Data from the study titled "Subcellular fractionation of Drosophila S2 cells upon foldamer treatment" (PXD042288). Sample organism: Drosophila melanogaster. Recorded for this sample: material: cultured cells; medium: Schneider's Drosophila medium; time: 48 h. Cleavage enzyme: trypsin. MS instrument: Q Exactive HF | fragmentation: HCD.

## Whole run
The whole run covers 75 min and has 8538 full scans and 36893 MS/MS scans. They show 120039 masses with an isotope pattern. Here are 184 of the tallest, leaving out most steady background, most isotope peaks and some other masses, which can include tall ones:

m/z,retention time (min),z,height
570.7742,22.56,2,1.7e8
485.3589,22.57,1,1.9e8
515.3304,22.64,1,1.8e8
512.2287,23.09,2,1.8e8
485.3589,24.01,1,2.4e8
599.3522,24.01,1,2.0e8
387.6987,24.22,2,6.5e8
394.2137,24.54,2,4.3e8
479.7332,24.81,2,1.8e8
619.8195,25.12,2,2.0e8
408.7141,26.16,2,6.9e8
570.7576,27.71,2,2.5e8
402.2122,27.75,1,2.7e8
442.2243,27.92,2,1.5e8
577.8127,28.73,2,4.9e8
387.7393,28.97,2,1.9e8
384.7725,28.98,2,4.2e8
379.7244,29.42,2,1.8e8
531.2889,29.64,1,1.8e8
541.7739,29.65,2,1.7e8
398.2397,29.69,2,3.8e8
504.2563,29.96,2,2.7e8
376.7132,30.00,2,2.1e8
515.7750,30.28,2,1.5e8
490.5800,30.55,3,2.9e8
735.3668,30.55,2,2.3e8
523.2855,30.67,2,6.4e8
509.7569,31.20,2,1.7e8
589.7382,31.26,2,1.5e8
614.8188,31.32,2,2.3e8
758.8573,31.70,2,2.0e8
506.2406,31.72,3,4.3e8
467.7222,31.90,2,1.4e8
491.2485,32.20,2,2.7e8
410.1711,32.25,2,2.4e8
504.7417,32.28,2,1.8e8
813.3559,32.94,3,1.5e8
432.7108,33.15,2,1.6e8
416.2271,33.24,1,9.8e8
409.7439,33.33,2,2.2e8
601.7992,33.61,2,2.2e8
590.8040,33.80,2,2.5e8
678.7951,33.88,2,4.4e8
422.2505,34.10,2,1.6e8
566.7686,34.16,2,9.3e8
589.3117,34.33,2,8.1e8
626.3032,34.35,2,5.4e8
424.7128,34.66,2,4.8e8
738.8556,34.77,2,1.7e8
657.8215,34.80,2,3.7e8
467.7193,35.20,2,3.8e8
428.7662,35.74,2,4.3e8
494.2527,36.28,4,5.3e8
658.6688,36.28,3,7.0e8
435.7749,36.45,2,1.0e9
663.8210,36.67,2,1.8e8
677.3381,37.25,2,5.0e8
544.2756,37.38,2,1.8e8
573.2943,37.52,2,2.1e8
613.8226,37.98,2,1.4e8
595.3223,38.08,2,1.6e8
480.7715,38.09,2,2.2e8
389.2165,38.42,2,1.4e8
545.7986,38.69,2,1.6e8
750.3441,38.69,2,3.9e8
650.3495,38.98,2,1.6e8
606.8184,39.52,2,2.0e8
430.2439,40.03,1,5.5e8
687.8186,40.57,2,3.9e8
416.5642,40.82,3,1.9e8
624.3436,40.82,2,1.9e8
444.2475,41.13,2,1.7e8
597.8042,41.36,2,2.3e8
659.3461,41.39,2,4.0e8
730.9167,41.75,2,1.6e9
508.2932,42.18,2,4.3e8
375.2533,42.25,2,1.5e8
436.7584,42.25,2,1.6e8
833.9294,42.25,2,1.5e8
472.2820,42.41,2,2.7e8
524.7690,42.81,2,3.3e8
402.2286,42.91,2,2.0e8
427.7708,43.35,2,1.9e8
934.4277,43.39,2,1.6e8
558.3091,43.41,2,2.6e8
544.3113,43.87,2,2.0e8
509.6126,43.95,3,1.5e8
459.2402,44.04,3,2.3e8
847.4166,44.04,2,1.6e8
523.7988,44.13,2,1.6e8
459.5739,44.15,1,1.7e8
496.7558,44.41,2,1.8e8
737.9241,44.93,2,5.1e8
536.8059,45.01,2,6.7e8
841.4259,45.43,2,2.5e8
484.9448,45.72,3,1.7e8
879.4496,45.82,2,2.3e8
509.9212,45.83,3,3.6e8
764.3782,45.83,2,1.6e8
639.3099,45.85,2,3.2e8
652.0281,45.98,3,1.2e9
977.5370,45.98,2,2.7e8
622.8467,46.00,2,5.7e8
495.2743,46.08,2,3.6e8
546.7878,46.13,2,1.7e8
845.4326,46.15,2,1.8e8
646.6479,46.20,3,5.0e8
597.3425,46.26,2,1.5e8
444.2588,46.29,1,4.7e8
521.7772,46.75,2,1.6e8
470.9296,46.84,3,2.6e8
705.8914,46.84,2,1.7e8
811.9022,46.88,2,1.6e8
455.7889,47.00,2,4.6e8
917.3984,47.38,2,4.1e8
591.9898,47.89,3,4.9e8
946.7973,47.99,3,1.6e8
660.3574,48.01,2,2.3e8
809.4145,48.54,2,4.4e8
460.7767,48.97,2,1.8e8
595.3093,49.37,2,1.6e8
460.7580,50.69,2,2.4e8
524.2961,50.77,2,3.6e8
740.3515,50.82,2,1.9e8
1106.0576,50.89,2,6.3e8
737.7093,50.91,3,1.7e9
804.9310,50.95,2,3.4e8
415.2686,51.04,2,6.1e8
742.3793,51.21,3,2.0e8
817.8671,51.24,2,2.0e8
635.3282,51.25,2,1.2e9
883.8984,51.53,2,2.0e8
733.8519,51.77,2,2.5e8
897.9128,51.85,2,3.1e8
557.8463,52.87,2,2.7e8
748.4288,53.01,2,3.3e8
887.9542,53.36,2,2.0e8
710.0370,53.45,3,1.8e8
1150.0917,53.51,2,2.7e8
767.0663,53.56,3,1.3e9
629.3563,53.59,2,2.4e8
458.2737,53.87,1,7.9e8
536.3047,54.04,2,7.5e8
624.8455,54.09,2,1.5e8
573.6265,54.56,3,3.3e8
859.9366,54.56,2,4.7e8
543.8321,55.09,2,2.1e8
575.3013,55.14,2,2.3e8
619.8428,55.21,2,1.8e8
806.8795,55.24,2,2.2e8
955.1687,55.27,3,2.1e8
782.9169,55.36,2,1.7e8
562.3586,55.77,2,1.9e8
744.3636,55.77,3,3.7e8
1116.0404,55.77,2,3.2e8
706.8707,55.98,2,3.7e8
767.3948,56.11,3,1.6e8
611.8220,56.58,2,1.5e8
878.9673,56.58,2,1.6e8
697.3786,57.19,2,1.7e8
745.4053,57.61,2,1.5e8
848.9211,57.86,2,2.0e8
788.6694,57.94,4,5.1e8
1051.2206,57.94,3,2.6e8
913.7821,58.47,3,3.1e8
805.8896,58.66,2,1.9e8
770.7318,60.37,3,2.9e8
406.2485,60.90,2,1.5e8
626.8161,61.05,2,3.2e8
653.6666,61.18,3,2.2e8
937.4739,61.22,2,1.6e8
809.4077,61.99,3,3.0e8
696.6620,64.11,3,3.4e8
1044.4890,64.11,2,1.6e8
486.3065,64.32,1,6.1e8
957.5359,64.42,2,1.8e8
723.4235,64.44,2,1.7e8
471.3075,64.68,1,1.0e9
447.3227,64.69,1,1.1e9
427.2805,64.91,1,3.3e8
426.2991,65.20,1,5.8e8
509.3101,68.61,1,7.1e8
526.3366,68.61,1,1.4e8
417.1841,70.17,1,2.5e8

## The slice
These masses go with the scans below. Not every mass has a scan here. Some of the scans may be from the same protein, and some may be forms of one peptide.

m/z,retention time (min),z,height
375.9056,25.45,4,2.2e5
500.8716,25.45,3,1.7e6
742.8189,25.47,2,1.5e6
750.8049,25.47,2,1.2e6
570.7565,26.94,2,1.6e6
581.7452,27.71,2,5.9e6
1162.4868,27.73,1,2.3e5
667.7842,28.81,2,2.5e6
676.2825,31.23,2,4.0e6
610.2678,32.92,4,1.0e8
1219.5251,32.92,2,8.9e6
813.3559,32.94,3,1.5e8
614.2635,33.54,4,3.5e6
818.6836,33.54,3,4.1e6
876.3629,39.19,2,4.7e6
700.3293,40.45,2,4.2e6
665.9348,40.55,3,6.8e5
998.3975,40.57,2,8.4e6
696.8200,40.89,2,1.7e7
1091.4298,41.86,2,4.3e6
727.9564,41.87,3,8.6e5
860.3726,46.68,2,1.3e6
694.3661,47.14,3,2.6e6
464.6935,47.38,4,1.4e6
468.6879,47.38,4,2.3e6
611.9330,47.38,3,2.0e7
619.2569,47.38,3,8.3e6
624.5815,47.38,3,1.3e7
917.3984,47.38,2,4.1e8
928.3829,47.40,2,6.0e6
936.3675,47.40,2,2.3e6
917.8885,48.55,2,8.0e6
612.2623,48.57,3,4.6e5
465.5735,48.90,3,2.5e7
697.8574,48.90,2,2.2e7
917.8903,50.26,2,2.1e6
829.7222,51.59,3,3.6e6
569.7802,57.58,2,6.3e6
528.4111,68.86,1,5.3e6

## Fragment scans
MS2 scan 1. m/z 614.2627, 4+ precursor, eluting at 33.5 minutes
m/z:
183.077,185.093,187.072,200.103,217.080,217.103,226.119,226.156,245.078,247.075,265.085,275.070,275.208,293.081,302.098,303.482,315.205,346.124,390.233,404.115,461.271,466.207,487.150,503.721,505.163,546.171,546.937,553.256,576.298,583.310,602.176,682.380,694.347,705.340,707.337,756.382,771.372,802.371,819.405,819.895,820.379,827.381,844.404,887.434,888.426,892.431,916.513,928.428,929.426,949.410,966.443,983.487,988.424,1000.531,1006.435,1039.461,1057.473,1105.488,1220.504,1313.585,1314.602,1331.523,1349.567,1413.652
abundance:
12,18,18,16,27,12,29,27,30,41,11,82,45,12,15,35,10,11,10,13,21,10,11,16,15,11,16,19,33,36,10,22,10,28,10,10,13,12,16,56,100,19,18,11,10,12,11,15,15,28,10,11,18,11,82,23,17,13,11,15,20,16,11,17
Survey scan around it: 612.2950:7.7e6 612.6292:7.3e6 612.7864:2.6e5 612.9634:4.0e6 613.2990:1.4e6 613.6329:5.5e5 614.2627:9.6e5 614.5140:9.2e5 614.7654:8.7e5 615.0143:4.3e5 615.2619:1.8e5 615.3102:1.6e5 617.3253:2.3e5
Peak labels: 275.208 y2 +KK; 390.233 y3 +D; 461.271 y4 +A; 576.298 y5 +D; 705.340 y6 +E; 820.379 y7 +D; 949.410 y8 +E; 1006.435 y9 +G; 503.721 y9^2; 553.256 y10^2 +V; 844.404 y15^2; 966.443 y17^2 +DE; 293.081 b2 +EM[+31.9898]; 1105.488 b9; 802.371 y7-18; 466.207 y8-18^2; 988.424 y9-18; 275.070 b2-18; 404.115 b3-18; 505.163 b4-18; 1331.523 b11-18; 265.085 a2; 187.072 GE internal; 217.080 TD internal; 226.156 PK internal; 245.078 DE internal; 302.098 GED internal; 346.124 ETD internal; 583.310 PKIED internal; 682.380 PKIEDV internal
Suggested sequence: EM[+31.9898]ETDEPKIEDVGEDEDADKK
Assignment confidence: 90%
Other candidates: -
Source protein: Heat shock protein 83 (Hsp83, P02828)

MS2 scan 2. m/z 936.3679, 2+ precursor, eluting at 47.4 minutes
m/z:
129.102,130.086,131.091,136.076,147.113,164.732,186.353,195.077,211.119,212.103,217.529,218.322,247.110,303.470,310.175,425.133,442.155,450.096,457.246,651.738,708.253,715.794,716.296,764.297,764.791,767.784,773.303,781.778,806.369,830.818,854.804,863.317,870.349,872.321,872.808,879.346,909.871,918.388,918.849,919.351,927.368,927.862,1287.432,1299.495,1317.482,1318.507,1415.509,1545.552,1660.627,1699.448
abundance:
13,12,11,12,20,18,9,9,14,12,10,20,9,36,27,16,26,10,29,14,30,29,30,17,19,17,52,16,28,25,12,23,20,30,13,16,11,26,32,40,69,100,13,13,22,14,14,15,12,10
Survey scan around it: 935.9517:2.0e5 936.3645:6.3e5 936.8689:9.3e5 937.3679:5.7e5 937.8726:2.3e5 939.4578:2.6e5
Peak labels: 147.113 y1 +K; 310.175 y2 +Y; 457.246 y3 +F; 806.369 y6 +YGE; 1317.482 y10; 715.794 y11^2 +I; 773.303 y12^2 +D; 1660.627 y13 +D; 830.818 y13^2; 879.346 y14^2 +P; 212.103 b2 +NP; 442.155 b4 +DD; 129.102 y1-18; 130.086 y1-17; 918.388 y7-17; 1299.495 y10-18; 764.297 y12-18^2; 764.791 y12-17^2; 870.349 y14-18^2; 195.077 b2-17; 425.133 b4-17; 927.368 p-18^2; 927.862 p-17^2; 136.076 Imm-Y; 716.296 y11^2 13C
Suggested sequence: NPDDISQEEYGEFYK + a calcium ion in place of two protons (+37.947 Da) (site open)
Assignment confidence: 90%
Other candidates: -
Source protein: Heat shock protein 83 (Hsp83, P02828)

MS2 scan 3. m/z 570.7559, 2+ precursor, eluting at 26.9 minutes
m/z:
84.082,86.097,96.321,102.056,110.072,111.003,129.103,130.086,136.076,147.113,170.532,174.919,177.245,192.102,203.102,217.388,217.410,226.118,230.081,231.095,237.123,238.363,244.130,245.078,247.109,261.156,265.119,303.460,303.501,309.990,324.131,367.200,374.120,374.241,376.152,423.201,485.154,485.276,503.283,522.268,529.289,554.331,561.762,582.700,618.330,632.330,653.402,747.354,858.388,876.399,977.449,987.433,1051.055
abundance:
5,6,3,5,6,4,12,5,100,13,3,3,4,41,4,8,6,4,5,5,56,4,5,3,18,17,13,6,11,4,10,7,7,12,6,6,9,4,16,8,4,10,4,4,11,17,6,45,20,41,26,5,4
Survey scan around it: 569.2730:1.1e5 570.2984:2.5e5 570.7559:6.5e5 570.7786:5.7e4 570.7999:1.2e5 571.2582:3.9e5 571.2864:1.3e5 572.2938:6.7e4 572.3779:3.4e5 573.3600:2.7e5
Peak labels: 147.113 y1 +K; 261.156 y2 +N; 374.241 y3 +L; 503.283 y4 +E; 632.330 y5 +E; 747.354 y6 +D; 876.399 y7 +E; 977.449 y8 +T; 265.119 b2 +YT; 129.103 y1-18; 130.086 y1-17; 244.130 y2-17; 485.276 y4-18; 858.388 y7-18; 247.109 b2-18; 376.152 b3-18; 237.123 a2; 245.078 ED internal; 374.120 EDE internal; 84.082 Imm-K-17; 86.097 Imm-L/I; 102.056 Imm-E; 136.076 Imm-Y
Suggested sequence: YTEDEELNK
Assignment confidence: 99%
Other candidates: -
Source protein: Heat shock protein 83 (Hsp83, P02828)
Looks chimeric with: EGHVVPAVGM[+15.9949]K, charge 2, m/z 570.30; its peaks: 324.131 b3; 423.201 b4; 522.268 b5; 618.330 y6

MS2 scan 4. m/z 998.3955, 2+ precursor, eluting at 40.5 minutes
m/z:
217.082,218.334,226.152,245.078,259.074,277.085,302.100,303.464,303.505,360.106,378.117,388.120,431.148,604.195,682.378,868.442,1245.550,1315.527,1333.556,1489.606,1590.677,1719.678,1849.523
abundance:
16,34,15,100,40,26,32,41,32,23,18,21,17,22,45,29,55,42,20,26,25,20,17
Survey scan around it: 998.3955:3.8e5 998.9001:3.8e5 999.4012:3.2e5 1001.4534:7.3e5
Peak labels: 378.117 y3 +DED; 1245.550 y11; 1489.606 y13 +DE; 1590.677 y14 +T; 1719.678 y15 +E; 277.085 b2 +EM[+15.9949]; 1333.556 b11; 245.078 y2-18; 360.106 y3-18; 259.074 b2-18; 388.120 b3-18; 604.195 b5-18; 1315.527 b11-18; 217.082 TD internal; 302.100 GED internal; 682.378 PKIEDV internal
Suggested sequence: EM[+15.9949]ETDEPKIEDVGEDED
Assignment confidence: 90%
Other candidates: -
Source protein: Heat shock protein 83 (Hsp83, P02828)

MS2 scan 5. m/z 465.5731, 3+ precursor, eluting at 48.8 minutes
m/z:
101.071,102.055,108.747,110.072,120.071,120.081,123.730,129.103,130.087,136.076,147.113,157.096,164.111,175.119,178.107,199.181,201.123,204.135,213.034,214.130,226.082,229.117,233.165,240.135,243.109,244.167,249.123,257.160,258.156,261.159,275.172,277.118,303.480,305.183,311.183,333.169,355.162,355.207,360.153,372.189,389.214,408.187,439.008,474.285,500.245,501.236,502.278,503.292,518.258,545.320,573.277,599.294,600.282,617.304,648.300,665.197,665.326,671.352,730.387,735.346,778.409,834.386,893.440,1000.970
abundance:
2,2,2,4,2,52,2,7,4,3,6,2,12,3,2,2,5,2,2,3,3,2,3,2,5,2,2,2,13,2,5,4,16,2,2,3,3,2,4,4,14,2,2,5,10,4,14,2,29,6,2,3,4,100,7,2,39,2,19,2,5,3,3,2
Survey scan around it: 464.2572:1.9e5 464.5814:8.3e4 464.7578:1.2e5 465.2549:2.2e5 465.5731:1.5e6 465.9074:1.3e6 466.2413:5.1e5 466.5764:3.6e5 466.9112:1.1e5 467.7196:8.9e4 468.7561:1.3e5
Peak labels: 147.113 y1 +K; 275.172 y2 +Q; 389.214 y3 +N; 518.258 y4 +E; 665.326 y5 +F; 333.169 y5^2; 778.409 y6 +L; 893.440 y7 +D; 258.156 b2 +RT; 355.207 b3 +P; 178.107 b3^2; 502.278 b4 +F; 617.304 b5 +D; 730.387 b6 +L; 129.103 y1-18; 130.087 y1-17; 257.160 y2-18; 372.189 y3-17; 500.245 y4-18; 501.236 y4-17; 648.300 y5-17; 599.294 b5-18; 600.282 b5-17; 474.285 a4; 201.123 DL-28 internal; 229.117 DL internal; 233.165 LF-28 internal; 243.109 NQ internal; 249.123 FE-28 internal; 261.159 LF internal; 277.118 FE internal; 360.153 PFD internal; 101.071 Imm-Q; 102.055 Imm-E; 120.081 Imm-F
Suggested sequence: RTPFDLFENQK
Assignment confidence: 99%
Other candidates: -
Source protein: Heat shock protein 83 (Hsp83, P02828)

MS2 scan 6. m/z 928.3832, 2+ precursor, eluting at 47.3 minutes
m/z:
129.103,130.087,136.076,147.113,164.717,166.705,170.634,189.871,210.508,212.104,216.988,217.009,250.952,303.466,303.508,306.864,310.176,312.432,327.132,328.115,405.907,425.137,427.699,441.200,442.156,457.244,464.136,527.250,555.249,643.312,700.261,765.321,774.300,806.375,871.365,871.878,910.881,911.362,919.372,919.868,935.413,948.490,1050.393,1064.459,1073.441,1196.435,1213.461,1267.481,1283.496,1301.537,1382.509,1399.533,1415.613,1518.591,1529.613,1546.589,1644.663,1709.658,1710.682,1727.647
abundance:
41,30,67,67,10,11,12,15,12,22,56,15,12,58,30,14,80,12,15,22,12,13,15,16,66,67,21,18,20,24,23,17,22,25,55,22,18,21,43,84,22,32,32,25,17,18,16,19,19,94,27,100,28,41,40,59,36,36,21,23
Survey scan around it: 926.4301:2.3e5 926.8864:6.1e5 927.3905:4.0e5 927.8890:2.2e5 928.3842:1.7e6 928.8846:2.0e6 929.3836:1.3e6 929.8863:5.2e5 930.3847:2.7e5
Relative to scan 2, this peptide measures about 15.97 Da lighter. The peaks in common include scan 2's b2, b4, y1, y2, y3 and y6. Shifted by that mass, divided by the ion's charge: scan 2's y10 to 1301.537, y12^2 to 765.321, y13 to 1644.663, y14^2 to 871.365.
Peak labels: 147.113 y1 +K; 310.176 y2 +Y; 457.244 y3 +F; 643.312 y5 +GE; 806.375 y6 +Y; 935.413 y7 +E; 1301.537 y10 +SQE[+21.9819]; 1529.613 y12 +DI; 765.321 y12^2; 1644.663 y13 +D; 871.365 y14^2 +P; 212.104 b2 +NP; 327.132 b3 +D; 442.156 b4 +D; 555.249 b5 +I; 1050.393 b9; 1213.461 b10 +Y; 1399.533 b12 +GE; 1546.589 b13 +F; 1709.658 b14 +Y; 129.103 y1-18; 130.087 y1-17; 1283.496 y10-18; 425.137 b4-17; 1196.435 b10-17; 1382.509 b12-17; 527.250 a5; 1518.591 a13; 919.372 p-18^2; 919.868 p-17^2; 328.115 PDD internal; 441.200 PDDI internal; 136.076 Imm-Y
Suggested sequence: NPDDISQEEYGEFYK with a sodium ion in place of a proton (+21.982 Da) (unlocalised)
Assignment confidence: 90%
Other candidates: -
Source protein: Heat shock protein 83 (Hsp83, P02828)

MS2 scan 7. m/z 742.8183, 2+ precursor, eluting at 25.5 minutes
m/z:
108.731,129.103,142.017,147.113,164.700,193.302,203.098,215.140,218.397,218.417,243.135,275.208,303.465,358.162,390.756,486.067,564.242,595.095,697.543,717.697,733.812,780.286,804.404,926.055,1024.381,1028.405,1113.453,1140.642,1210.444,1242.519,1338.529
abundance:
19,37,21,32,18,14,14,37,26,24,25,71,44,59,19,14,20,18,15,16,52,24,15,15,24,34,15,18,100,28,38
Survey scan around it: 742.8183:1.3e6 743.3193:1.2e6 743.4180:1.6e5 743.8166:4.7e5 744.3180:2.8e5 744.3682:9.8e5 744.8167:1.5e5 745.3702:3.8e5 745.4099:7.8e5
Peak labels: 147.113 y1 +K; 275.208 y2 +K; 1028.405 y9; 564.242 y10^2 +V; 1242.519 y11 +D; 243.135 b2 +IE; 358.162 b3 +D; 1024.381 b9; 1210.444 b11 +AD; 1338.529 b12 +K; 129.103 y1-18; 215.140 a2; 733.812 p-18^2
Suggested sequence: IEDVGEDEDADKK with a sodium ion in place of a proton (+21.982 Da); the site is not settled
Assignment confidence: 90%
Other candidates: -
Source protein: Heat shock protein 83 (Hsp83, P02828)

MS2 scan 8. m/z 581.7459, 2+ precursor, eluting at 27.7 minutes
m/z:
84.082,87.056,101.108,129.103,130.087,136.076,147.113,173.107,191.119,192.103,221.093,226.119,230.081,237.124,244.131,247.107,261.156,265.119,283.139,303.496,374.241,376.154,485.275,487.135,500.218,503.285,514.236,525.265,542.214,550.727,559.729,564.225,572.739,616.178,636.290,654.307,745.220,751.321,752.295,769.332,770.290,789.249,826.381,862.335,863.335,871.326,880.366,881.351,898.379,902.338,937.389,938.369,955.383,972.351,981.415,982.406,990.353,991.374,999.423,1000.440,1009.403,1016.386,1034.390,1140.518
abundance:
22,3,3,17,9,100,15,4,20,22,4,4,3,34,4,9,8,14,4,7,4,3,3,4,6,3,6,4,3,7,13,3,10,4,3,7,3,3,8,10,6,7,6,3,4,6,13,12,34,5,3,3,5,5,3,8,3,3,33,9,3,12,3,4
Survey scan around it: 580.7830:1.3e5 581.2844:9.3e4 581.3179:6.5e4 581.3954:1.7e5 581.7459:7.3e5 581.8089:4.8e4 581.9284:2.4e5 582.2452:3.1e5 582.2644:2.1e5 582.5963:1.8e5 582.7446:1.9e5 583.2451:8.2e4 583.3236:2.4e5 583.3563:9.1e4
Relative to scan 3, this peptide measures about 21.98 Da heavier. The peaks in common include that scan's b2, y1, y2, y3 and y4. Moved by the same mass: that scan's y5 to 654.307, y6 to 769.332, y7 to 898.379, y8 to 999.423.
Peak labels: 147.113 y1 +K; 261.156 y2 +N; 374.241 y3 +L; 503.285 y4 +E; 654.307 y5 +E[+21.9819]; 769.332 y6 +D; 898.379 y7 +E; 999.423 y8 +T; 500.218 y8^2; 265.119 b2 +YT; 789.249 b6; 902.338 b7 +L; 1016.386 b8 +N; 129.103 y1-18; 130.087 y1-17; 244.131 y2-17; 485.275 y4-18; 636.290 y5-18; 751.321 y6-18; 880.366 y7-18; 881.351 y7-17; 981.415 y8-18; 982.406 y8-17; 247.107 b2-18; 376.154 b3-18; 237.124 a2; 572.739 p-18^2; 84.082 Imm-K-17; 87.056 Imm-N; 101.108 Imm-K; 136.076 Imm-Y
Suggested sequence: YTEDEELNK plus a sodium ion in place of a proton (+21.982 Da), site not determined
Assignment confidence: 90%
Other candidates: -
Source protein: Heat shock protein 83 (Hsp83, P02828)

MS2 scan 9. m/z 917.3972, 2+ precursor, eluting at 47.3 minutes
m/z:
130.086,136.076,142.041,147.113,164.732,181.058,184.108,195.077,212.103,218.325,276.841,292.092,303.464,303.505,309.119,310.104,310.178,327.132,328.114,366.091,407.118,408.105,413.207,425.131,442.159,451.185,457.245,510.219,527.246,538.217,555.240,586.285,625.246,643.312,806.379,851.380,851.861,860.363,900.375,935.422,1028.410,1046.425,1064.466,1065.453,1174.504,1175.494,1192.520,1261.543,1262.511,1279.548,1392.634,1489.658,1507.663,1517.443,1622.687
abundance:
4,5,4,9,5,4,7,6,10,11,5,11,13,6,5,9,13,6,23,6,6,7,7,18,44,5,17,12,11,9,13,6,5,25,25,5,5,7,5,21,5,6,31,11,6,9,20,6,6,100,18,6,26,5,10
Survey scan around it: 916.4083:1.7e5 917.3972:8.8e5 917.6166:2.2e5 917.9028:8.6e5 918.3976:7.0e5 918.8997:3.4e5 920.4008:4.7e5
Relative to scan 6, this peptide measures about 21.97 Da lighter. Recurring here: scan 6's b4, b5, y1, y2, y3, y5, y6 and y7. Shifted by that mass, divided by the ion's charge: that scan's b9 to 1028.410, y10 to 1279.548, y12 to 1507.663, y13 to 1622.687, y14^2 to 860.363.
Peak labels: 147.113 y1 +K; 310.178 y2 +Y; 457.245 y3 +F; 586.285 y4 +E; 643.312 y5 +G; 806.379 y6 +Y; 935.422 y7 +E; 1064.466 y8 +E; 1192.520 y9 +Q; 1279.548 y10 +S; 1392.634 y11 +I; 1507.663 y12 +D; 1622.687 y13 +D; 860.363 y14^2 +P; 212.103 b2 +NP; 327.132 b3 +D; 442.159 b4 +D; 555.240 b5 +I; 1028.410 b9; 130.086 y1-17; 1174.504 y9-18; 1175.494 y9-17; 1261.543 y10-18; 1262.511 y10-17; 1489.658 y12-18; 851.380 y14-18^2; 851.861 y14-17^2; 195.077 b2-17; 309.119 b3-18; 310.104 b3-17; 425.131 b4-17; 538.217 b5-17; 625.246 b6-17; 184.108 a2; 527.246 a5; 328.114 PDD internal; 136.076 Imm-Y
Suggested sequence: NPDDISQEEYGEFYK
Assignment confidence: 99%
Other candidates: -
Source protein: Heat shock protein 83 (Hsp83, P02828)

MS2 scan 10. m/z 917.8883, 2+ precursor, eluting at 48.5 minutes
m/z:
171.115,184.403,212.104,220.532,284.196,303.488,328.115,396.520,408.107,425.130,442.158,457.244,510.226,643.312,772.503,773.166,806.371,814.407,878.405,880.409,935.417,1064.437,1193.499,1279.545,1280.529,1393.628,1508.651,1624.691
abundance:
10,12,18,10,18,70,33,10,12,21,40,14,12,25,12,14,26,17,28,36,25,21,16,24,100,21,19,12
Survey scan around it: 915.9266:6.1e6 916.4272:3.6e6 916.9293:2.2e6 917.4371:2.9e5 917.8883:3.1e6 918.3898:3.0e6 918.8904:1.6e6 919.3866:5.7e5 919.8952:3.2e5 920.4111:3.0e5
Compared with scan 9, this peptide measures about 0.98 Da heavier. The peaks in common include scan 9's b2, b4, y3, y5, y6 and y7. Moved by the same mass: that scan's y9 to 1193.499, y10 to 1280.529, y11 to 1393.628, y12 to 1508.651.
Peak labels: 457.244 y3 +FYK; 643.312 y5 +GE; 806.371 y6 +Y; 935.417 y7 +E; 1064.437 y8 +E; 1193.499 y9 +Q[+0.9840]; 1280.529 y10 +S; 1393.628 y11 +I; 1508.651 y12 +D; 212.104 b2 +NP; 442.158 b4 +DD; 425.130 b4-17; 328.115 PDD internal
Suggested sequence: NPDDISQ[+0.9840]EEYGEFYK
Assignment confidence: 98%
Other candidates: -
Source protein: Heat shock protein 83 (Hsp83, P02828)

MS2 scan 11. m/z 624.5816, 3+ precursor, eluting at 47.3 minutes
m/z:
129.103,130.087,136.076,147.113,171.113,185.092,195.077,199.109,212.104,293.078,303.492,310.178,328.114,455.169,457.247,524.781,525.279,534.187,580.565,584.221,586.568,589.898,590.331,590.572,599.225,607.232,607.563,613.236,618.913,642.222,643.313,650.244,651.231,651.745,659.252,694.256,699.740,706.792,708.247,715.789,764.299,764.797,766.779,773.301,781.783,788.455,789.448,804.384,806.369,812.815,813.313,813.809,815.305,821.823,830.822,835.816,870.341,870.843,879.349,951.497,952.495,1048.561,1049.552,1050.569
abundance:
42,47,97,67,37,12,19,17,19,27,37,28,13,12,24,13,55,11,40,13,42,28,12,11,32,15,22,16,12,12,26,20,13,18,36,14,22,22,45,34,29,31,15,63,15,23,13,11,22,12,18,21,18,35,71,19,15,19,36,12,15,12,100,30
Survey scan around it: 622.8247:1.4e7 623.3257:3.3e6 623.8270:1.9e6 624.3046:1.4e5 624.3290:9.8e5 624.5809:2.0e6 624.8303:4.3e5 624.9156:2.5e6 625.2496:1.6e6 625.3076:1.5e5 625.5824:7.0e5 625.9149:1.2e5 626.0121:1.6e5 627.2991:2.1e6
The same neutral mass as scan 2, in a different charge state and at about the same time. The peaks in common include that scan's y1, y2, y3, y6, y11^2, y12^2, y13^2 and y14^2.
Peak labels: 147.113 y1 +K; 310.178 y2 +Y; 457.247 y3 +F; 643.313 y5 +GE; 806.369 y6 +Y; 659.252 y10^2; 715.789 y11^2 +I; 773.301 y12^2 +D; 830.822 y13^2 +D; 879.349 y14^2 +P; 586.568 y14^3; 212.104 b2 +NP; 129.103 y1-18; 130.087 y1-17; 607.232 y9-17^2; 650.244 y10-18^2; 706.792 y11-18^2; 764.299 y12-18^2; 764.797 y12-17^2; 821.823 y13-18^2; 870.341 y14-18^2; 870.843 y14-17^2; 195.077 b2-17; 618.913 p-17^3; 328.114 PDD internal; 136.076 Imm-Y
Suggested sequence: NPDDISQEEYGEFYK and a calcium ion in place of two protons (+37.947 Da), position not fixed by the fragments
Assignment confidence: 90%
Other candidates: -
Source protein: Heat shock protein 83 (Hsp83, P02828)

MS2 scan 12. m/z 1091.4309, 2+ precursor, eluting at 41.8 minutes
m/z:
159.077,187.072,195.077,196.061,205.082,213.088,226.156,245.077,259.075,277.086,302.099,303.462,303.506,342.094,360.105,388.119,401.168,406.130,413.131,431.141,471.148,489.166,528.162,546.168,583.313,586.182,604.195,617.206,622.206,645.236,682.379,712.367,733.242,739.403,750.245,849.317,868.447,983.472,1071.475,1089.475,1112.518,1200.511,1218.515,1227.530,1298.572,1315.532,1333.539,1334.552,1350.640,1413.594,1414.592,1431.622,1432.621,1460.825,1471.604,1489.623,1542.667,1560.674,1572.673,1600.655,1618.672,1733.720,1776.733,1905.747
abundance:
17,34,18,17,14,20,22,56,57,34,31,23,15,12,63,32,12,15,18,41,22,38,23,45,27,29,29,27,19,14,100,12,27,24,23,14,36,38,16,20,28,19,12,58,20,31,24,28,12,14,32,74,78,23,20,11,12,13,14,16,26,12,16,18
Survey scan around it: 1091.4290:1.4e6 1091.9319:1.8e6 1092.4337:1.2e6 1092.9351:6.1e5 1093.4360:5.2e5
Compared with scan 4, the neutral mass is about 186.07 Da heavier. Shared peaks include scan 4's b2 and b11. Moved by the same mass: that scan's y11 to 1431.622 (y13 here), y14 to 1776.733 (y16 here), y15 to 1905.747 (y17 here).
Peak labels: 205.082 y2 +AD; 750.245 y7; 849.317 y8 +V; 1334.552 y12; 1431.622 y13 +P; 1560.674 y14 +E; 1776.733 y16 +TD; 1905.747 y17 +E; 277.086 b2 +EM[+15.9949]; 406.130 b3 +E; 622.206 b5 +TD; 1089.475 b9; 1218.515 b10 +E; 1333.539 b11 +D; 1432.621 b12 +V; 1489.623 b13 +G; 1618.672 b14 +E; 1733.720 b15 +D; 187.072 y2-18; 302.099 y3-18; 431.141 y4-18; 546.168 y5-18; 1413.594 y13-18; 1542.667 y14-18; 213.088 b2-64; 259.075 b2-18; 388.119 b3-18; 489.166 b4-18; 604.195 b5-18; 733.242 b6-18; 1071.475 b9-18; 1200.511 b10-18; 1315.532 b11-18; 1414.592 b12-18; 1471.604 b13-18; 1600.655 b14-18; 226.156 PK internal; 245.077 DE internal; 342.094 DED-18 internal; 360.105 DED internal; 401.168 EDVG internal; 583.313 PKIED internal; 682.379 PKIEDV internal
Suggested sequence: EM[+15.9949]ETDEPKIEDVGEDEDAD
Assignment confidence: 99%
Other candidates: -
Source protein: Heat shock protein 83 (Hsp83, P02828)

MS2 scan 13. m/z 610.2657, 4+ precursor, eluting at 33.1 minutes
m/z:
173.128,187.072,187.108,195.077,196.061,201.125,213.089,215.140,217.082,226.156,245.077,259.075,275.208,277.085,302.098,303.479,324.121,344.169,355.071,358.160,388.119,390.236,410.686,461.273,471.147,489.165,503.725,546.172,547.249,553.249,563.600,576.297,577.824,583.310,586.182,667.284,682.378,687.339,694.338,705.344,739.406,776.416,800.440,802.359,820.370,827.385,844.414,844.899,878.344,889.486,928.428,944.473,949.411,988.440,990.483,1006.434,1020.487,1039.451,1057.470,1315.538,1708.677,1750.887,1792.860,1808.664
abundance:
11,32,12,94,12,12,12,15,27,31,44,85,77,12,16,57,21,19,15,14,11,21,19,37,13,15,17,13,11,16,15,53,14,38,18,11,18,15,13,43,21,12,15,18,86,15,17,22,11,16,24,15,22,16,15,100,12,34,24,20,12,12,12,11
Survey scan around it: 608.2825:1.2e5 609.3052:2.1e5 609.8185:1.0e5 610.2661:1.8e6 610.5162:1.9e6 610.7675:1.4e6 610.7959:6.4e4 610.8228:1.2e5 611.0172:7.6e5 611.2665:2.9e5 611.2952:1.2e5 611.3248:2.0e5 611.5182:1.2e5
Compared with scan 12, the neutral mass is about 256.19 Da heavier. Recurring here: that scan's b2. Shifted by that mass: scan 12's y2 to 461.273 (y4 here), y7 to 1006.434 (y9 here).
Peak labels: 275.208 y2 +KK; 390.236 y3 +D; 461.273 y4 +A; 576.297 y5 +D; 705.344 y6 +E; 820.370 y7 +D; 410.686 y7^2; 949.411 y8 +E; 1006.434 y9 +G; 503.725 y9^2; 553.249 y10^2 +V; 844.414 y15^2; 277.085 b2 +EM[+15.9949]; 667.284 b11^2; 187.108 y3-17^2; 687.339 y6-18; 344.169 y6-18^2; 802.359 y7-18; 213.089 b2-64; 259.075 b2-18; 388.119 b3-18; 489.165 b4-18; 1315.538 b11-18; 187.072 GE internal; 217.082 TD internal; 226.156 PK internal; 245.077 DE internal; 302.098 GED internal; 358.160 IED internal; 583.310 PKIED internal; 682.378 PKIEDV internal
Suggested sequence: EM[+15.9949]ETDEPKIEDVGEDEDADKK
Assignment confidence: 99%
Other candidates: -
Source protein: Heat shock protein 83 (Hsp83, P02828)

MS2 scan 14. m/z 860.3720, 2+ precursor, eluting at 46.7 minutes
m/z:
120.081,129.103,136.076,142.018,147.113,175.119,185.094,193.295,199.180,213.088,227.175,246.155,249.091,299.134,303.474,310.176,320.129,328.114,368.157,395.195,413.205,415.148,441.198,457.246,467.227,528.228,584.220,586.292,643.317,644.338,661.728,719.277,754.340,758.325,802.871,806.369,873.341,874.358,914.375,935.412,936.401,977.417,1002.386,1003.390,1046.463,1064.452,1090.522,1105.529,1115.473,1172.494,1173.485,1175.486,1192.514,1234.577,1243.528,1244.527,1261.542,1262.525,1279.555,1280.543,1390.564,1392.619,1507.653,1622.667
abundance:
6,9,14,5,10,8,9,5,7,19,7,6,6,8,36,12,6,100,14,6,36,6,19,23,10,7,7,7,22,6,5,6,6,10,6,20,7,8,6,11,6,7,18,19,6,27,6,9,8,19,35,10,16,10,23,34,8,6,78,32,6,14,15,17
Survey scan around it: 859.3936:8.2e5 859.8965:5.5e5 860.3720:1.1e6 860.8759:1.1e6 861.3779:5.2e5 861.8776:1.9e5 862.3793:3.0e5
Relative to scan 9, this peptide measures about 114.05 Da lighter. The peaks in common include that scan's y6, y7, y8, y9, y10, y11, y12 and y13. Moved by the same mass: that scan's b3 to 213.088 (b2 here), b4 to 328.114 (b3 here), b5 to 441.198 (b4 here), b9 to 914.375 (b8 here).
Peak labels: 147.113 y1 +K; 310.176 y2 +Y; 457.246 y3 +F; 586.292 y4 +E; 643.317 y5 +G; 806.369 y6 +Y; 935.412 y7 +E; 1064.452 y8 +E; 1192.514 y9 +Q; 1279.555 y10 +S; 1392.619 y11 +I; 1507.653 y12 +D; 754.340 y12^2; 1622.667 y13 +D; 213.088 b2 +PD; 328.114 b3 +D; 441.198 b4 +I; 528.228 b5 +S; 914.375 b8 +QEE; 129.103 y1-18; 1046.463 y8-18; 1175.486 y9-17; 1261.542 y10-18; 1262.525 y10-17; 185.094 a2; 413.205 a4; 120.081 Imm-F; 136.076 Imm-Y
Suggested sequence: PDDISQEEYGEFYK
Assignment confidence: 99%
Other candidates: -
Source protein: Heat shock protein 83 (Hsp83, P02828)

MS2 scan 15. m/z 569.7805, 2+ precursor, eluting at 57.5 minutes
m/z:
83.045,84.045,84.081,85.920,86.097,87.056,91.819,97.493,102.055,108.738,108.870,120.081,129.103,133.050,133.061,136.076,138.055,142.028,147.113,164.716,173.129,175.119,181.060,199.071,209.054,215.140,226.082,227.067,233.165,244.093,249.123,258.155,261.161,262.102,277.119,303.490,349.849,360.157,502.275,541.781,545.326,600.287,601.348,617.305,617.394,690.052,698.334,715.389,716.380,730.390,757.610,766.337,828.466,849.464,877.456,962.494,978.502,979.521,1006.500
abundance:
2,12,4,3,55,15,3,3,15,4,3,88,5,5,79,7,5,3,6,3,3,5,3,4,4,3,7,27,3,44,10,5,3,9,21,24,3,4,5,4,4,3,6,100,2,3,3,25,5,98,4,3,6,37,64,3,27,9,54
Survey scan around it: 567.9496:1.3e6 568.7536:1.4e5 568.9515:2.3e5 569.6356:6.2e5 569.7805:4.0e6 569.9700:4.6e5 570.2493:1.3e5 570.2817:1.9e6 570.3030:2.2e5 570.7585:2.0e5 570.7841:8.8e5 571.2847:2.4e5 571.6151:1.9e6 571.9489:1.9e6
Compared with scan 5, this peptide measures about 256.15 Da lighter. Shared peaks include scan 5's b2, b4, b5 and b6. Moved by the same mass: that scan's y3 to 133.061 (y1 here), y4 to 262.102 (y2 here).
Peak labels: 133.061 y1 +N; 262.102 y2 +E; 258.155 b2 +RT; 502.275 b4 +PF; 617.305 b5 +D; 730.390 b6 +L; 877.456 b7 +F; 1006.500 b8 +E; 244.093 y2-18; 766.337 y6-18; 600.287 b5-17; 849.464 a7; 978.502 a8; 233.165 LF-28 internal; 249.123 FE-28 internal; 261.161 LF internal; 277.119 FE internal; 360.157 PFD internal; 84.045 Imm-E-18; 86.097 Imm-L/I; 87.056 Imm-N; 102.055 Imm-E; 120.081 Imm-F
Suggested sequence: RTPFDLFEN
Assignment confidence: 99%
Other candidates: -
Source protein: Heat shock protein 83 (Hsp83, P02828)

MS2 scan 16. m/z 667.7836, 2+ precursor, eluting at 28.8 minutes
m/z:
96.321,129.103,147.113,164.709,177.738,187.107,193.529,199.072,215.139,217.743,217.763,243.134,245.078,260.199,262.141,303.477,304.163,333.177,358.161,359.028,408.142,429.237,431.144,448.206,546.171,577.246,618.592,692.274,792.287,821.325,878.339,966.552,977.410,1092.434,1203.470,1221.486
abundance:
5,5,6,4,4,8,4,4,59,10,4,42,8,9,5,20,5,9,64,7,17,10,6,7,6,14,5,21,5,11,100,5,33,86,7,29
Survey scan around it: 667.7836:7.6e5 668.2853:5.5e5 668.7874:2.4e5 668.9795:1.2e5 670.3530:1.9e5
Relative to scan 7, the neutral mass is about 150.07 Da lighter. The peaks in common include scan 7's b2, b3 and y1. Moved by the same mass: that scan's y9 to 878.339 (y8 here), y11 to 1092.434 (y10 here).
Peak labels: 147.113 y1 +K; 262.141 y2 +D; 333.177 y3 +A; 448.206 y4 +D; 577.246 y5 +E; 692.274 y6 +D; 821.325 y7 +E; 878.339 y8 +G; 977.410 y9 +V; 1092.434 y10 +D; 1221.486 y11 +E; 243.134 b2 +IE; 358.161 b3 +D; 129.103 y1-18; 1203.470 y11-18; 215.139 a2; 245.078 ED internal; 431.144 GEDE internal
Suggested sequence: IEDVGEDEDADK
Assignment confidence: 99%
Other candidates: -
Source protein: Heat shock protein 83 (Hsp83, P02828)

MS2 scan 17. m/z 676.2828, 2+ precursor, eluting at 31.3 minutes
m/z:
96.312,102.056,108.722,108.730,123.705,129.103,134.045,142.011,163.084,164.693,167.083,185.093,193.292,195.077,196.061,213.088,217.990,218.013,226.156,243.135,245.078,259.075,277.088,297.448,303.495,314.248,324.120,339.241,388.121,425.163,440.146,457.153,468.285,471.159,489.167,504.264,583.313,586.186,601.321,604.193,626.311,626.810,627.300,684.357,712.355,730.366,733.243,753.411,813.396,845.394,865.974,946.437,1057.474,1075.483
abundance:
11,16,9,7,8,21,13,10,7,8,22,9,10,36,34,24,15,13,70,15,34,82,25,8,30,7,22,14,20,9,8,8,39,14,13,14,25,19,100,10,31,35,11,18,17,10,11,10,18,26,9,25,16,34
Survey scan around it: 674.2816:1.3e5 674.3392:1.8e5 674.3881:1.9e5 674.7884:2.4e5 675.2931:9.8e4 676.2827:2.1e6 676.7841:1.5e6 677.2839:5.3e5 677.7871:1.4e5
Against scan 4, the neutral mass is about 644.23 Da lighter. Recurring here: scan 4's b2. Moved by the same mass: scan 4's y11 to 601.321 (y5 here), y13 to 845.394 (y7 here), y14 to 946.437 (y8 here).
Peak labels: 134.045 y1 +D; 504.264 y4 +KIE; 601.321 y5 +P; 730.366 y6 +E; 845.394 y7 +D; 946.437 y8 +T; 1075.483 y9 +E; 277.088 b2 +EM[+15.9949]; 245.078 y2-18; 583.313 y5-18; 712.355 y6-18; 1057.474 y9-18; 213.088 b2-64; 259.075 b2-18; 388.121 b3-18; 489.167 b4-18; 604.193 b5-18; 733.243 b6-18; 102.056 a1; 226.156 PK internal; 243.135 IE internal; 339.241 PKI internal; 468.285 EPKI internal
Suggested sequence: EM[+15.9949]ETDEPKIED
Assignment confidence: 99%
Other candidates: -
Source protein: Heat shock protein 83 (Hsp83, P02828)

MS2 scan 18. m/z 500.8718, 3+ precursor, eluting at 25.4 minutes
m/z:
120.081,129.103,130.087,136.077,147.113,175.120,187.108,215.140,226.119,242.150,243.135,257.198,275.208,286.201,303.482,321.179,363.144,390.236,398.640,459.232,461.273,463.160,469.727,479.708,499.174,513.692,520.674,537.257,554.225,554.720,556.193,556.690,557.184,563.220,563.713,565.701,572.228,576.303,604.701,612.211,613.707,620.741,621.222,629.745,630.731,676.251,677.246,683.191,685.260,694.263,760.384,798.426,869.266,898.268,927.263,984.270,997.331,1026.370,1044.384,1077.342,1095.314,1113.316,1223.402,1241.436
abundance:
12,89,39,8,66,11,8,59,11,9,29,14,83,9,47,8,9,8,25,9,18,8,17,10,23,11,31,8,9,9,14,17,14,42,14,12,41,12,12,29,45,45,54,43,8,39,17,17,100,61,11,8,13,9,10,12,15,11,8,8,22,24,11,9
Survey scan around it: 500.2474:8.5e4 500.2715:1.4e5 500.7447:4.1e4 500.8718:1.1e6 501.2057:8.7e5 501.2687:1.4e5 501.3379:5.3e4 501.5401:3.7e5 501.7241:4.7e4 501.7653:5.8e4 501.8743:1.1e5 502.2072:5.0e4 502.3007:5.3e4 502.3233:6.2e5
Against scan 7, this peptide measures about 15.97 Da heavier. Shared peaks include scan 7's b2, y1 and y2. Moved by the same mass, divided by the ion's charge: scan 7's y9 to 1044.384, y10^2 to 572.228.
Peak labels: 147.113 y1 +K; 275.208 y2 +K; 390.236 y3 +D; 461.273 y4 +A; 576.303 y5 +D; 1044.384 y9; 572.228 y10^2 +V; 629.745 y11^2 +D; 694.263 y12^2 +E; 243.135 b2 +IE; 129.103 y1-18; 130.087 y1-17; 257.198 y2-18; 187.108 y3-17^2; 1026.370 y9-18; 513.692 y9-18^2; 563.220 y10-18^2; 563.713 y10-17^2; 620.741 y11-18^2; 685.260 y12-18^2; 215.140 a2
Suggested sequence: IEDVGEDEDADKK, carrying a calcium ion in place of two protons (+37.947 Da) at an undetermined site
Assignment confidence: 90%
Other candidates: -
Source protein: Heat shock protein 83 (Hsp83, P02828)

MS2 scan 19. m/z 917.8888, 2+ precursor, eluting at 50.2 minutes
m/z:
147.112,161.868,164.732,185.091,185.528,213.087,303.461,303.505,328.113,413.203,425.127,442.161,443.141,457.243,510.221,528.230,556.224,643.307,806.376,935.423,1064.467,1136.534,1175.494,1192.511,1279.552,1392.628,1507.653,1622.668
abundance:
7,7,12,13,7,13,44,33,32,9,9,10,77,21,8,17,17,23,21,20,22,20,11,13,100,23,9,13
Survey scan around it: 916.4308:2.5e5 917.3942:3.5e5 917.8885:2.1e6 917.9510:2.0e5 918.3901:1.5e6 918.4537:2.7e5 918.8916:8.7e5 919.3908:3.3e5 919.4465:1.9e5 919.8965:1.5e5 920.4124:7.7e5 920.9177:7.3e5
Same precursor as scan 10, but 2 min later. A modification may sit on another residue here, which would move the fragments between the two sites. Shared peaks include scan 10's y3, y5, y6 and y7.
Peak labels: 147.112 y1 +K; 457.243 y3 +FY; 643.307 y5 +GE; 806.376 y6 +Y; 935.423 y7 +E; 1064.467 y8 +E; 1192.511 y9 +Q; 1279.552 y10 +S; 1392.628 y11 +I; 1507.653 y12 +D; 1622.668 y13 +D; 213.087 b2 +N[+0.9840]P; 328.113 b3 +D; 443.141 b4 +D; 556.224 b5 +I; 1175.494 y9-17; 425.127 b4-18; 185.091 a2; 528.230 a5
Suggested sequence: N[+0.9840]PDDISQEEYGEFYK
Assignment confidence: 95%
Other candidates: -
Source protein: Heat shock protein 83 (Hsp83, P02828)

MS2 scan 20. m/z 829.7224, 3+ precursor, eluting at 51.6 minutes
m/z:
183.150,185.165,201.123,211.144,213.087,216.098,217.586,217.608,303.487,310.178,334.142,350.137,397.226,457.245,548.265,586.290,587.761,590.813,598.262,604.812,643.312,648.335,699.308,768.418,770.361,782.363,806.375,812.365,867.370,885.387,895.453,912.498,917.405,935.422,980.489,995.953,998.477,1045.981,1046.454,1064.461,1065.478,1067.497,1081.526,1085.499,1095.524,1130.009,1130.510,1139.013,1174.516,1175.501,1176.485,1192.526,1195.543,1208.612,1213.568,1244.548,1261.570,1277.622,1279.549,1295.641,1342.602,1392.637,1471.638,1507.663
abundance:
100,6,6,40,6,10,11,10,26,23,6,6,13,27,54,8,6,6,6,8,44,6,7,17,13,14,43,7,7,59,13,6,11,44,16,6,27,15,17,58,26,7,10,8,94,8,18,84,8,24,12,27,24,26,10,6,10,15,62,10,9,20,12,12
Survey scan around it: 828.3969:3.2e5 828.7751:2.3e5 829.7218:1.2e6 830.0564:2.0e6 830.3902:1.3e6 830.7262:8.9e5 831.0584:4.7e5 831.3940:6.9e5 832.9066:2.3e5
Relative to scan 9, the neutral mass is about 653.37 Da heavier. Shared peaks include that scan's y5, y6, y7, y8, y9, y10, y11 and y12. Moved by the same mass: scan 9's b3 to 980.489 (b8 here), b4 to 1095.524 (b9 here), b5 to 1208.612 (b10 here).
Peak labels: 310.178 y2 +YK; 457.245 y3 +F; 586.290 y4 +E; 643.312 y5 +G; 806.375 y6 +Y; 935.422 y7 +E; 1064.461 y8 +E; 1192.526 y9 +Q; 1279.549 y10 +S; 1392.637 y11 +I; 1507.663 y12 +D; 917.405 y15^2 +NPD; 1045.981 y17^2 +TR; 1139.013 y18^2 +W; 1195.543 y19^2 +I; 211.144 b2 +PI; 397.226 b3 +W; 768.418 b6 +TRN; 980.489 b8 +PD; 1095.524 b9 +D; 548.265 b9^2; 1208.612 b10 +I; 604.812 b10^2; 1295.641 b11 +S; 648.335 b11^2; 1046.454 y8-18; 1174.516 y9-18; 1175.501 y9-17; 587.761 y9-18^2; 1130.009 y18-18^2; 1130.510 y18-17^2; 1277.622 b11-18; 183.150 a2; 201.123 IS internal; 213.087 PD internal; 216.098 SQ internal; 334.142 GEF internal; 350.137 EYG internal
Suggested sequence: PIWTRNPDDISQEEYGEFYK
Assignment confidence: 99%
Other candidates: -
Source protein: Heat shock protein 83 (Hsp83, P02828)

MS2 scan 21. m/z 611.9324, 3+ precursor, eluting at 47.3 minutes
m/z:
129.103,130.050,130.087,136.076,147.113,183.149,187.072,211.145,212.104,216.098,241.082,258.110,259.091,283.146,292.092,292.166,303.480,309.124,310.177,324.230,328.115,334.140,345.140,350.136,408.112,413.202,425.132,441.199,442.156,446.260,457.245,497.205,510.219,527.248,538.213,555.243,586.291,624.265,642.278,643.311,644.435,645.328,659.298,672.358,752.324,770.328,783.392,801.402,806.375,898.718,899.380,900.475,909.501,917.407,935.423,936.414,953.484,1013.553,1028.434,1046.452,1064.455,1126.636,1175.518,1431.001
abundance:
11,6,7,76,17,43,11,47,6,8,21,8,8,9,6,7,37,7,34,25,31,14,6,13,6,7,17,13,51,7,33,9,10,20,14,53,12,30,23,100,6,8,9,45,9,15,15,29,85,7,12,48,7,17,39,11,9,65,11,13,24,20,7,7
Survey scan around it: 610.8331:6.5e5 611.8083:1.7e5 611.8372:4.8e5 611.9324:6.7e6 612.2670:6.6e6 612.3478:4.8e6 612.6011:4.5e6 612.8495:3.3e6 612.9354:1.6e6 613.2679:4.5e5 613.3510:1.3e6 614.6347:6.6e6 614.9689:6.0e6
Same neutral mass as scan 9, at another charge and at about the same time. Recurring here: scan 9's y1, y2, y3, y4, y5, y6, y7 and y8.
Peak labels: 147.113 y1 +K; 310.177 y2 +Y; 457.245 y3 +F; 586.291 y4 +E; 643.311 y5 +G; 806.375 y6 +Y; 935.423 y7 +E; 1064.455 y8 +E; 212.104 b2 +NP; 442.156 b4 +DD; 555.243 b5 +I; 642.278 b6 +S; 770.328 b7 +Q; 899.380 b8 +E; 1028.434 b9 +E; 129.103 y1-18; 130.087 y1-17; 292.166 y2-18; 917.407 y7-18; 1046.452 y8-18; 309.124 b3-18; 425.132 b4-17; 538.213 b5-17; 624.265 b6-18; 752.324 b7-18; 527.248 a5; 187.072 GE internal; 216.098 SQ internal; 241.082 EE-18 internal; 258.110 QE internal; 259.091 EE internal; 328.115 PDD internal; 334.140 GEF internal; 345.140 SQE internal; 350.136 EYG internal; 441.199 PDDI internal; 497.205 YGEF internal; 136.076 Imm-Y
Suggested sequence: NPDDISQEEYGEFYK
Assignment confidence: 99%
Other candidates: -
Source protein: Heat shock protein 83 (Hsp83, P02828)

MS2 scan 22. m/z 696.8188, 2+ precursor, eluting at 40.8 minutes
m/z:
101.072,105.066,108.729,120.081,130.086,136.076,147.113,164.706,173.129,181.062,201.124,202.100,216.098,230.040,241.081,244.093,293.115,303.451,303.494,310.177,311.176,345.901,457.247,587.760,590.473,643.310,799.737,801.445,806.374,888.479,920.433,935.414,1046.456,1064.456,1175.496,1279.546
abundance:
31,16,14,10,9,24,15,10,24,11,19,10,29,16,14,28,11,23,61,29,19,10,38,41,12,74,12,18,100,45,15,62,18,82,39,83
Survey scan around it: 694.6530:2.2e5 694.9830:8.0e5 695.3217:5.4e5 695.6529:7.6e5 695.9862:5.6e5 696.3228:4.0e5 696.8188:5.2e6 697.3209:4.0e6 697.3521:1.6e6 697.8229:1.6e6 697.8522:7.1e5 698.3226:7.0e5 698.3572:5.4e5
Relative to scan 14, this peptide measures about 327.11 Da lighter. The peaks in common include scan 14's y1, y2, y3, y5, y6, y7, y8 and y10. Shifted by that mass: that scan's b5 to 201.124 (b2 here).
Peak labels: 147.113 y1 +K; 310.177 y2 +Y; 457.247 y3 +F; 643.310 y5 +GE; 806.374 y6 +Y; 935.414 y7 +E; 1064.456 y8 +E; 1279.546 y10 +SQ; 201.124 b2 +IS; 130.086 y1-17; 1046.456 y8-18; 1175.496 y9-17; 587.760 y9-18^2; 311.176 b3-18; 173.129 a2; 216.098 SQ internal; 293.115 EY internal; 101.072 Imm-Q; 120.081 Imm-F; 136.076 Imm-Y
Suggested sequence: ISQEEYGEFYK
Assignment confidence: 99%
Other candidates: -
Source protein: Heat shock protein 83 (Hsp83, P02828)

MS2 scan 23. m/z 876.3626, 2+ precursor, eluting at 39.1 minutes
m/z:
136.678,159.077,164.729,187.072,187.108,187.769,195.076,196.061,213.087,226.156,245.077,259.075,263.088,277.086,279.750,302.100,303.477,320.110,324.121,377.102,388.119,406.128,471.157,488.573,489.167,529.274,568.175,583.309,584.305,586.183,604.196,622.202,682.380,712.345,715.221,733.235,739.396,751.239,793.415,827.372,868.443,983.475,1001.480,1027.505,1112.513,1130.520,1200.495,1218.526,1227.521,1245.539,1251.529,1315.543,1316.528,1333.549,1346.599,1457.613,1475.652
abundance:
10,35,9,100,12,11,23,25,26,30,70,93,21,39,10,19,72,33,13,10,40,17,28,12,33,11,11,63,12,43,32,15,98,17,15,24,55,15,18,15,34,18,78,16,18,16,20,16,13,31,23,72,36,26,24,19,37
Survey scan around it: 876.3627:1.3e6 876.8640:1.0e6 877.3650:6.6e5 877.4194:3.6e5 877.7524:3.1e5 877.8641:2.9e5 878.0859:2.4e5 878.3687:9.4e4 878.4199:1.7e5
Compared with scan 4, this peptide measures about 244.07 Da lighter. Shared peaks include scan 4's b2 and b11. Shifted by that mass: that scan's y11 to 1001.480 (y9 here), y13 to 1245.539 (y11 here), y14 to 1346.599 (y12 here).
Peak labels: 263.088 y2 +ED; 320.110 y3 +G; 1001.480 y9; 1130.520 y10 +E; 1245.539 y11 +D; 1346.599 y12 +T; 1475.652 y13 +E; 277.086 b2 +EM[+15.9949]; 406.128 b3 +E; 622.202 b5 +TD; 751.239 b6 +E; 1218.526 b10; 1333.549 b11 +D; 245.077 y2-18; 302.100 y3-18; 983.475 y9-18; 1112.513 y10-18; 1457.613 y13-18; 213.087 b2-64; 259.075 b2-18; 388.119 b3-18; 489.167 b4-18; 604.196 b5-18; 733.235 b6-18; 1200.495 b10-18; 1315.543 b11-18; 1316.528 b11-17; 159.077 GE-28 internal; 187.072 GE internal; 226.156 PK internal; 583.309 PKIED internal; 682.380 PKIEDV internal
Suggested sequence: EM[+15.9949]ETDEPKIEDVGED
Assignment confidence: 99%
Other candidates: -
Source protein: Heat shock protein 83 (Hsp83, P02828)

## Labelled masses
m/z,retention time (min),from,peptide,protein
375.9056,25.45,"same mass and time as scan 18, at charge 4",IEDVGEDEDADKK with a calcium ion in place of two protons (+37.947 Da); the site is not settled,Hsp83
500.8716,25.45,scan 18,IEDVGEDEDADKK + a calcium ion in place of two protons (+37.947 Da) (site open),Hsp83
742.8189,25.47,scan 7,IEDVGEDEDADKK with a sodium ion in place of a proton (+21.982 Da) (unlocalised),Hsp83
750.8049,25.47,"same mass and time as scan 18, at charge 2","IEDVGEDEDADKK, carrying a calcium ion in place of two protons (+37.947 Da) at an undetermined site",Hsp83
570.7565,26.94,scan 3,YTEDEELNK,Hsp83
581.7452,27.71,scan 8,"YTEDEELNK and a sodium ion in place of a proton (+21.982 Da), position not fixed by the fragments",Hsp83
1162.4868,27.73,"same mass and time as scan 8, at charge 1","YTEDEELNK plus a sodium ion in place of a proton (+21.982 Da), site not determined",Hsp83
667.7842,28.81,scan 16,IEDVGEDEDADK,Hsp83
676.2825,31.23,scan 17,EM[+15.9949]ETDEPKIED,Hsp83
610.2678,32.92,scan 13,EM[+15.9949]ETDEPKIEDVGEDEDADKK,Hsp83
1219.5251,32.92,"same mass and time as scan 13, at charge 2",EM[+15.9949]ETDEPKIEDVGEDEDADKK,Hsp83
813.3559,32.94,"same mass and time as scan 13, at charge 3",EM[+15.9949]ETDEPKIEDVGEDEDADKK,Hsp83
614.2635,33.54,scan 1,EM[+31.9898]ETDEPKIEDVGEDEDADKK,Hsp83
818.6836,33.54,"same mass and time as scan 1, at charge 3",EM[+31.9898]ETDEPKIEDVGEDEDADKK,Hsp83
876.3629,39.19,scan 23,EM[+15.9949]ETDEPKIEDVGED,Hsp83
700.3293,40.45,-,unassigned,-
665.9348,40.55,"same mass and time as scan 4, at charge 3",EM[+15.9949]ETDEPKIEDVGEDED,Hsp83
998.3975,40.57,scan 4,EM[+15.9949]ETDEPKIEDVGEDED,Hsp83
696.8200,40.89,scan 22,ISQEEYGEFYK,Hsp83
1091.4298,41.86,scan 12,EM[+15.9949]ETDEPKIEDVGEDEDAD,Hsp83
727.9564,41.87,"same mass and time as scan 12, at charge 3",EM[+15.9949]ETDEPKIEDVGEDEDAD,Hsp83
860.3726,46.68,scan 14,PDDISQEEYGEFYK,Hsp83
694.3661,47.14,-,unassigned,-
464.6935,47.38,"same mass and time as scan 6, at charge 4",NPDDISQEEYGEFYK with a sodium ion in place of a proton (+21.982 Da) (unlocalised),Hsp83
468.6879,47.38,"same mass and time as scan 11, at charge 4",NPDDISQEEYGEFYK with a calcium ion in place of two protons (+37.947 Da); the site is not settled,Hsp83
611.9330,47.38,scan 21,NPDDISQEEYGEFYK,Hsp83
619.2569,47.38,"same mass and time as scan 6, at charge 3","NPDDISQEEYGEFYK and a sodium ion in place of a proton (+21.982 Da), position not fixed by the fragments",Hsp83
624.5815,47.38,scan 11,NPDDISQEEYGEFYK with a calcium ion in place of two protons (+37.947 Da); the site is not settled,Hsp83
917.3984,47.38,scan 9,NPDDISQEEYGEFYK,Hsp83
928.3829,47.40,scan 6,"NPDDISQEEYGEFYK, carrying a sodium ion in place of a proton (+21.982 Da) at an undetermined site",Hsp83
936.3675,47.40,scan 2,"NPDDISQEEYGEFYK, carrying a calcium ion in place of two protons (+37.947 Da) at an undetermined site",Hsp83
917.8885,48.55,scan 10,NPDDISQ[+0.9840]EEYGEFYK,Hsp83
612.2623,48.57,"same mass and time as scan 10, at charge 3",NPDDISQ[+0.9840]EEYGEFYK,Hsp83
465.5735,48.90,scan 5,RTPFDLFENQK,Hsp83
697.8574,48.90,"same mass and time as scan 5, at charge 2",RTPFDLFENQK,Hsp83
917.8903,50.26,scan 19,N[+0.9840]PDDISQEEYGEFYK,Hsp83
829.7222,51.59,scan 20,PIWTRNPDDISQEEYGEFYK,Hsp83
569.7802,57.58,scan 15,RTPFDLFEN,Hsp83
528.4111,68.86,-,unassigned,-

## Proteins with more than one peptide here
- Scans 1, 2, 3, 4, 5, 6, 7, 8, 9, 10, 11, 12, 13, 14, 15, 16, 17, 18, 19, 20, 21, 22 and 23: 14 peptides of Heat shock protein 83 (Hsp83, P02828). These scans cover residues 235-255, 269-277, 280-299 and 331-341 of its 717 residues.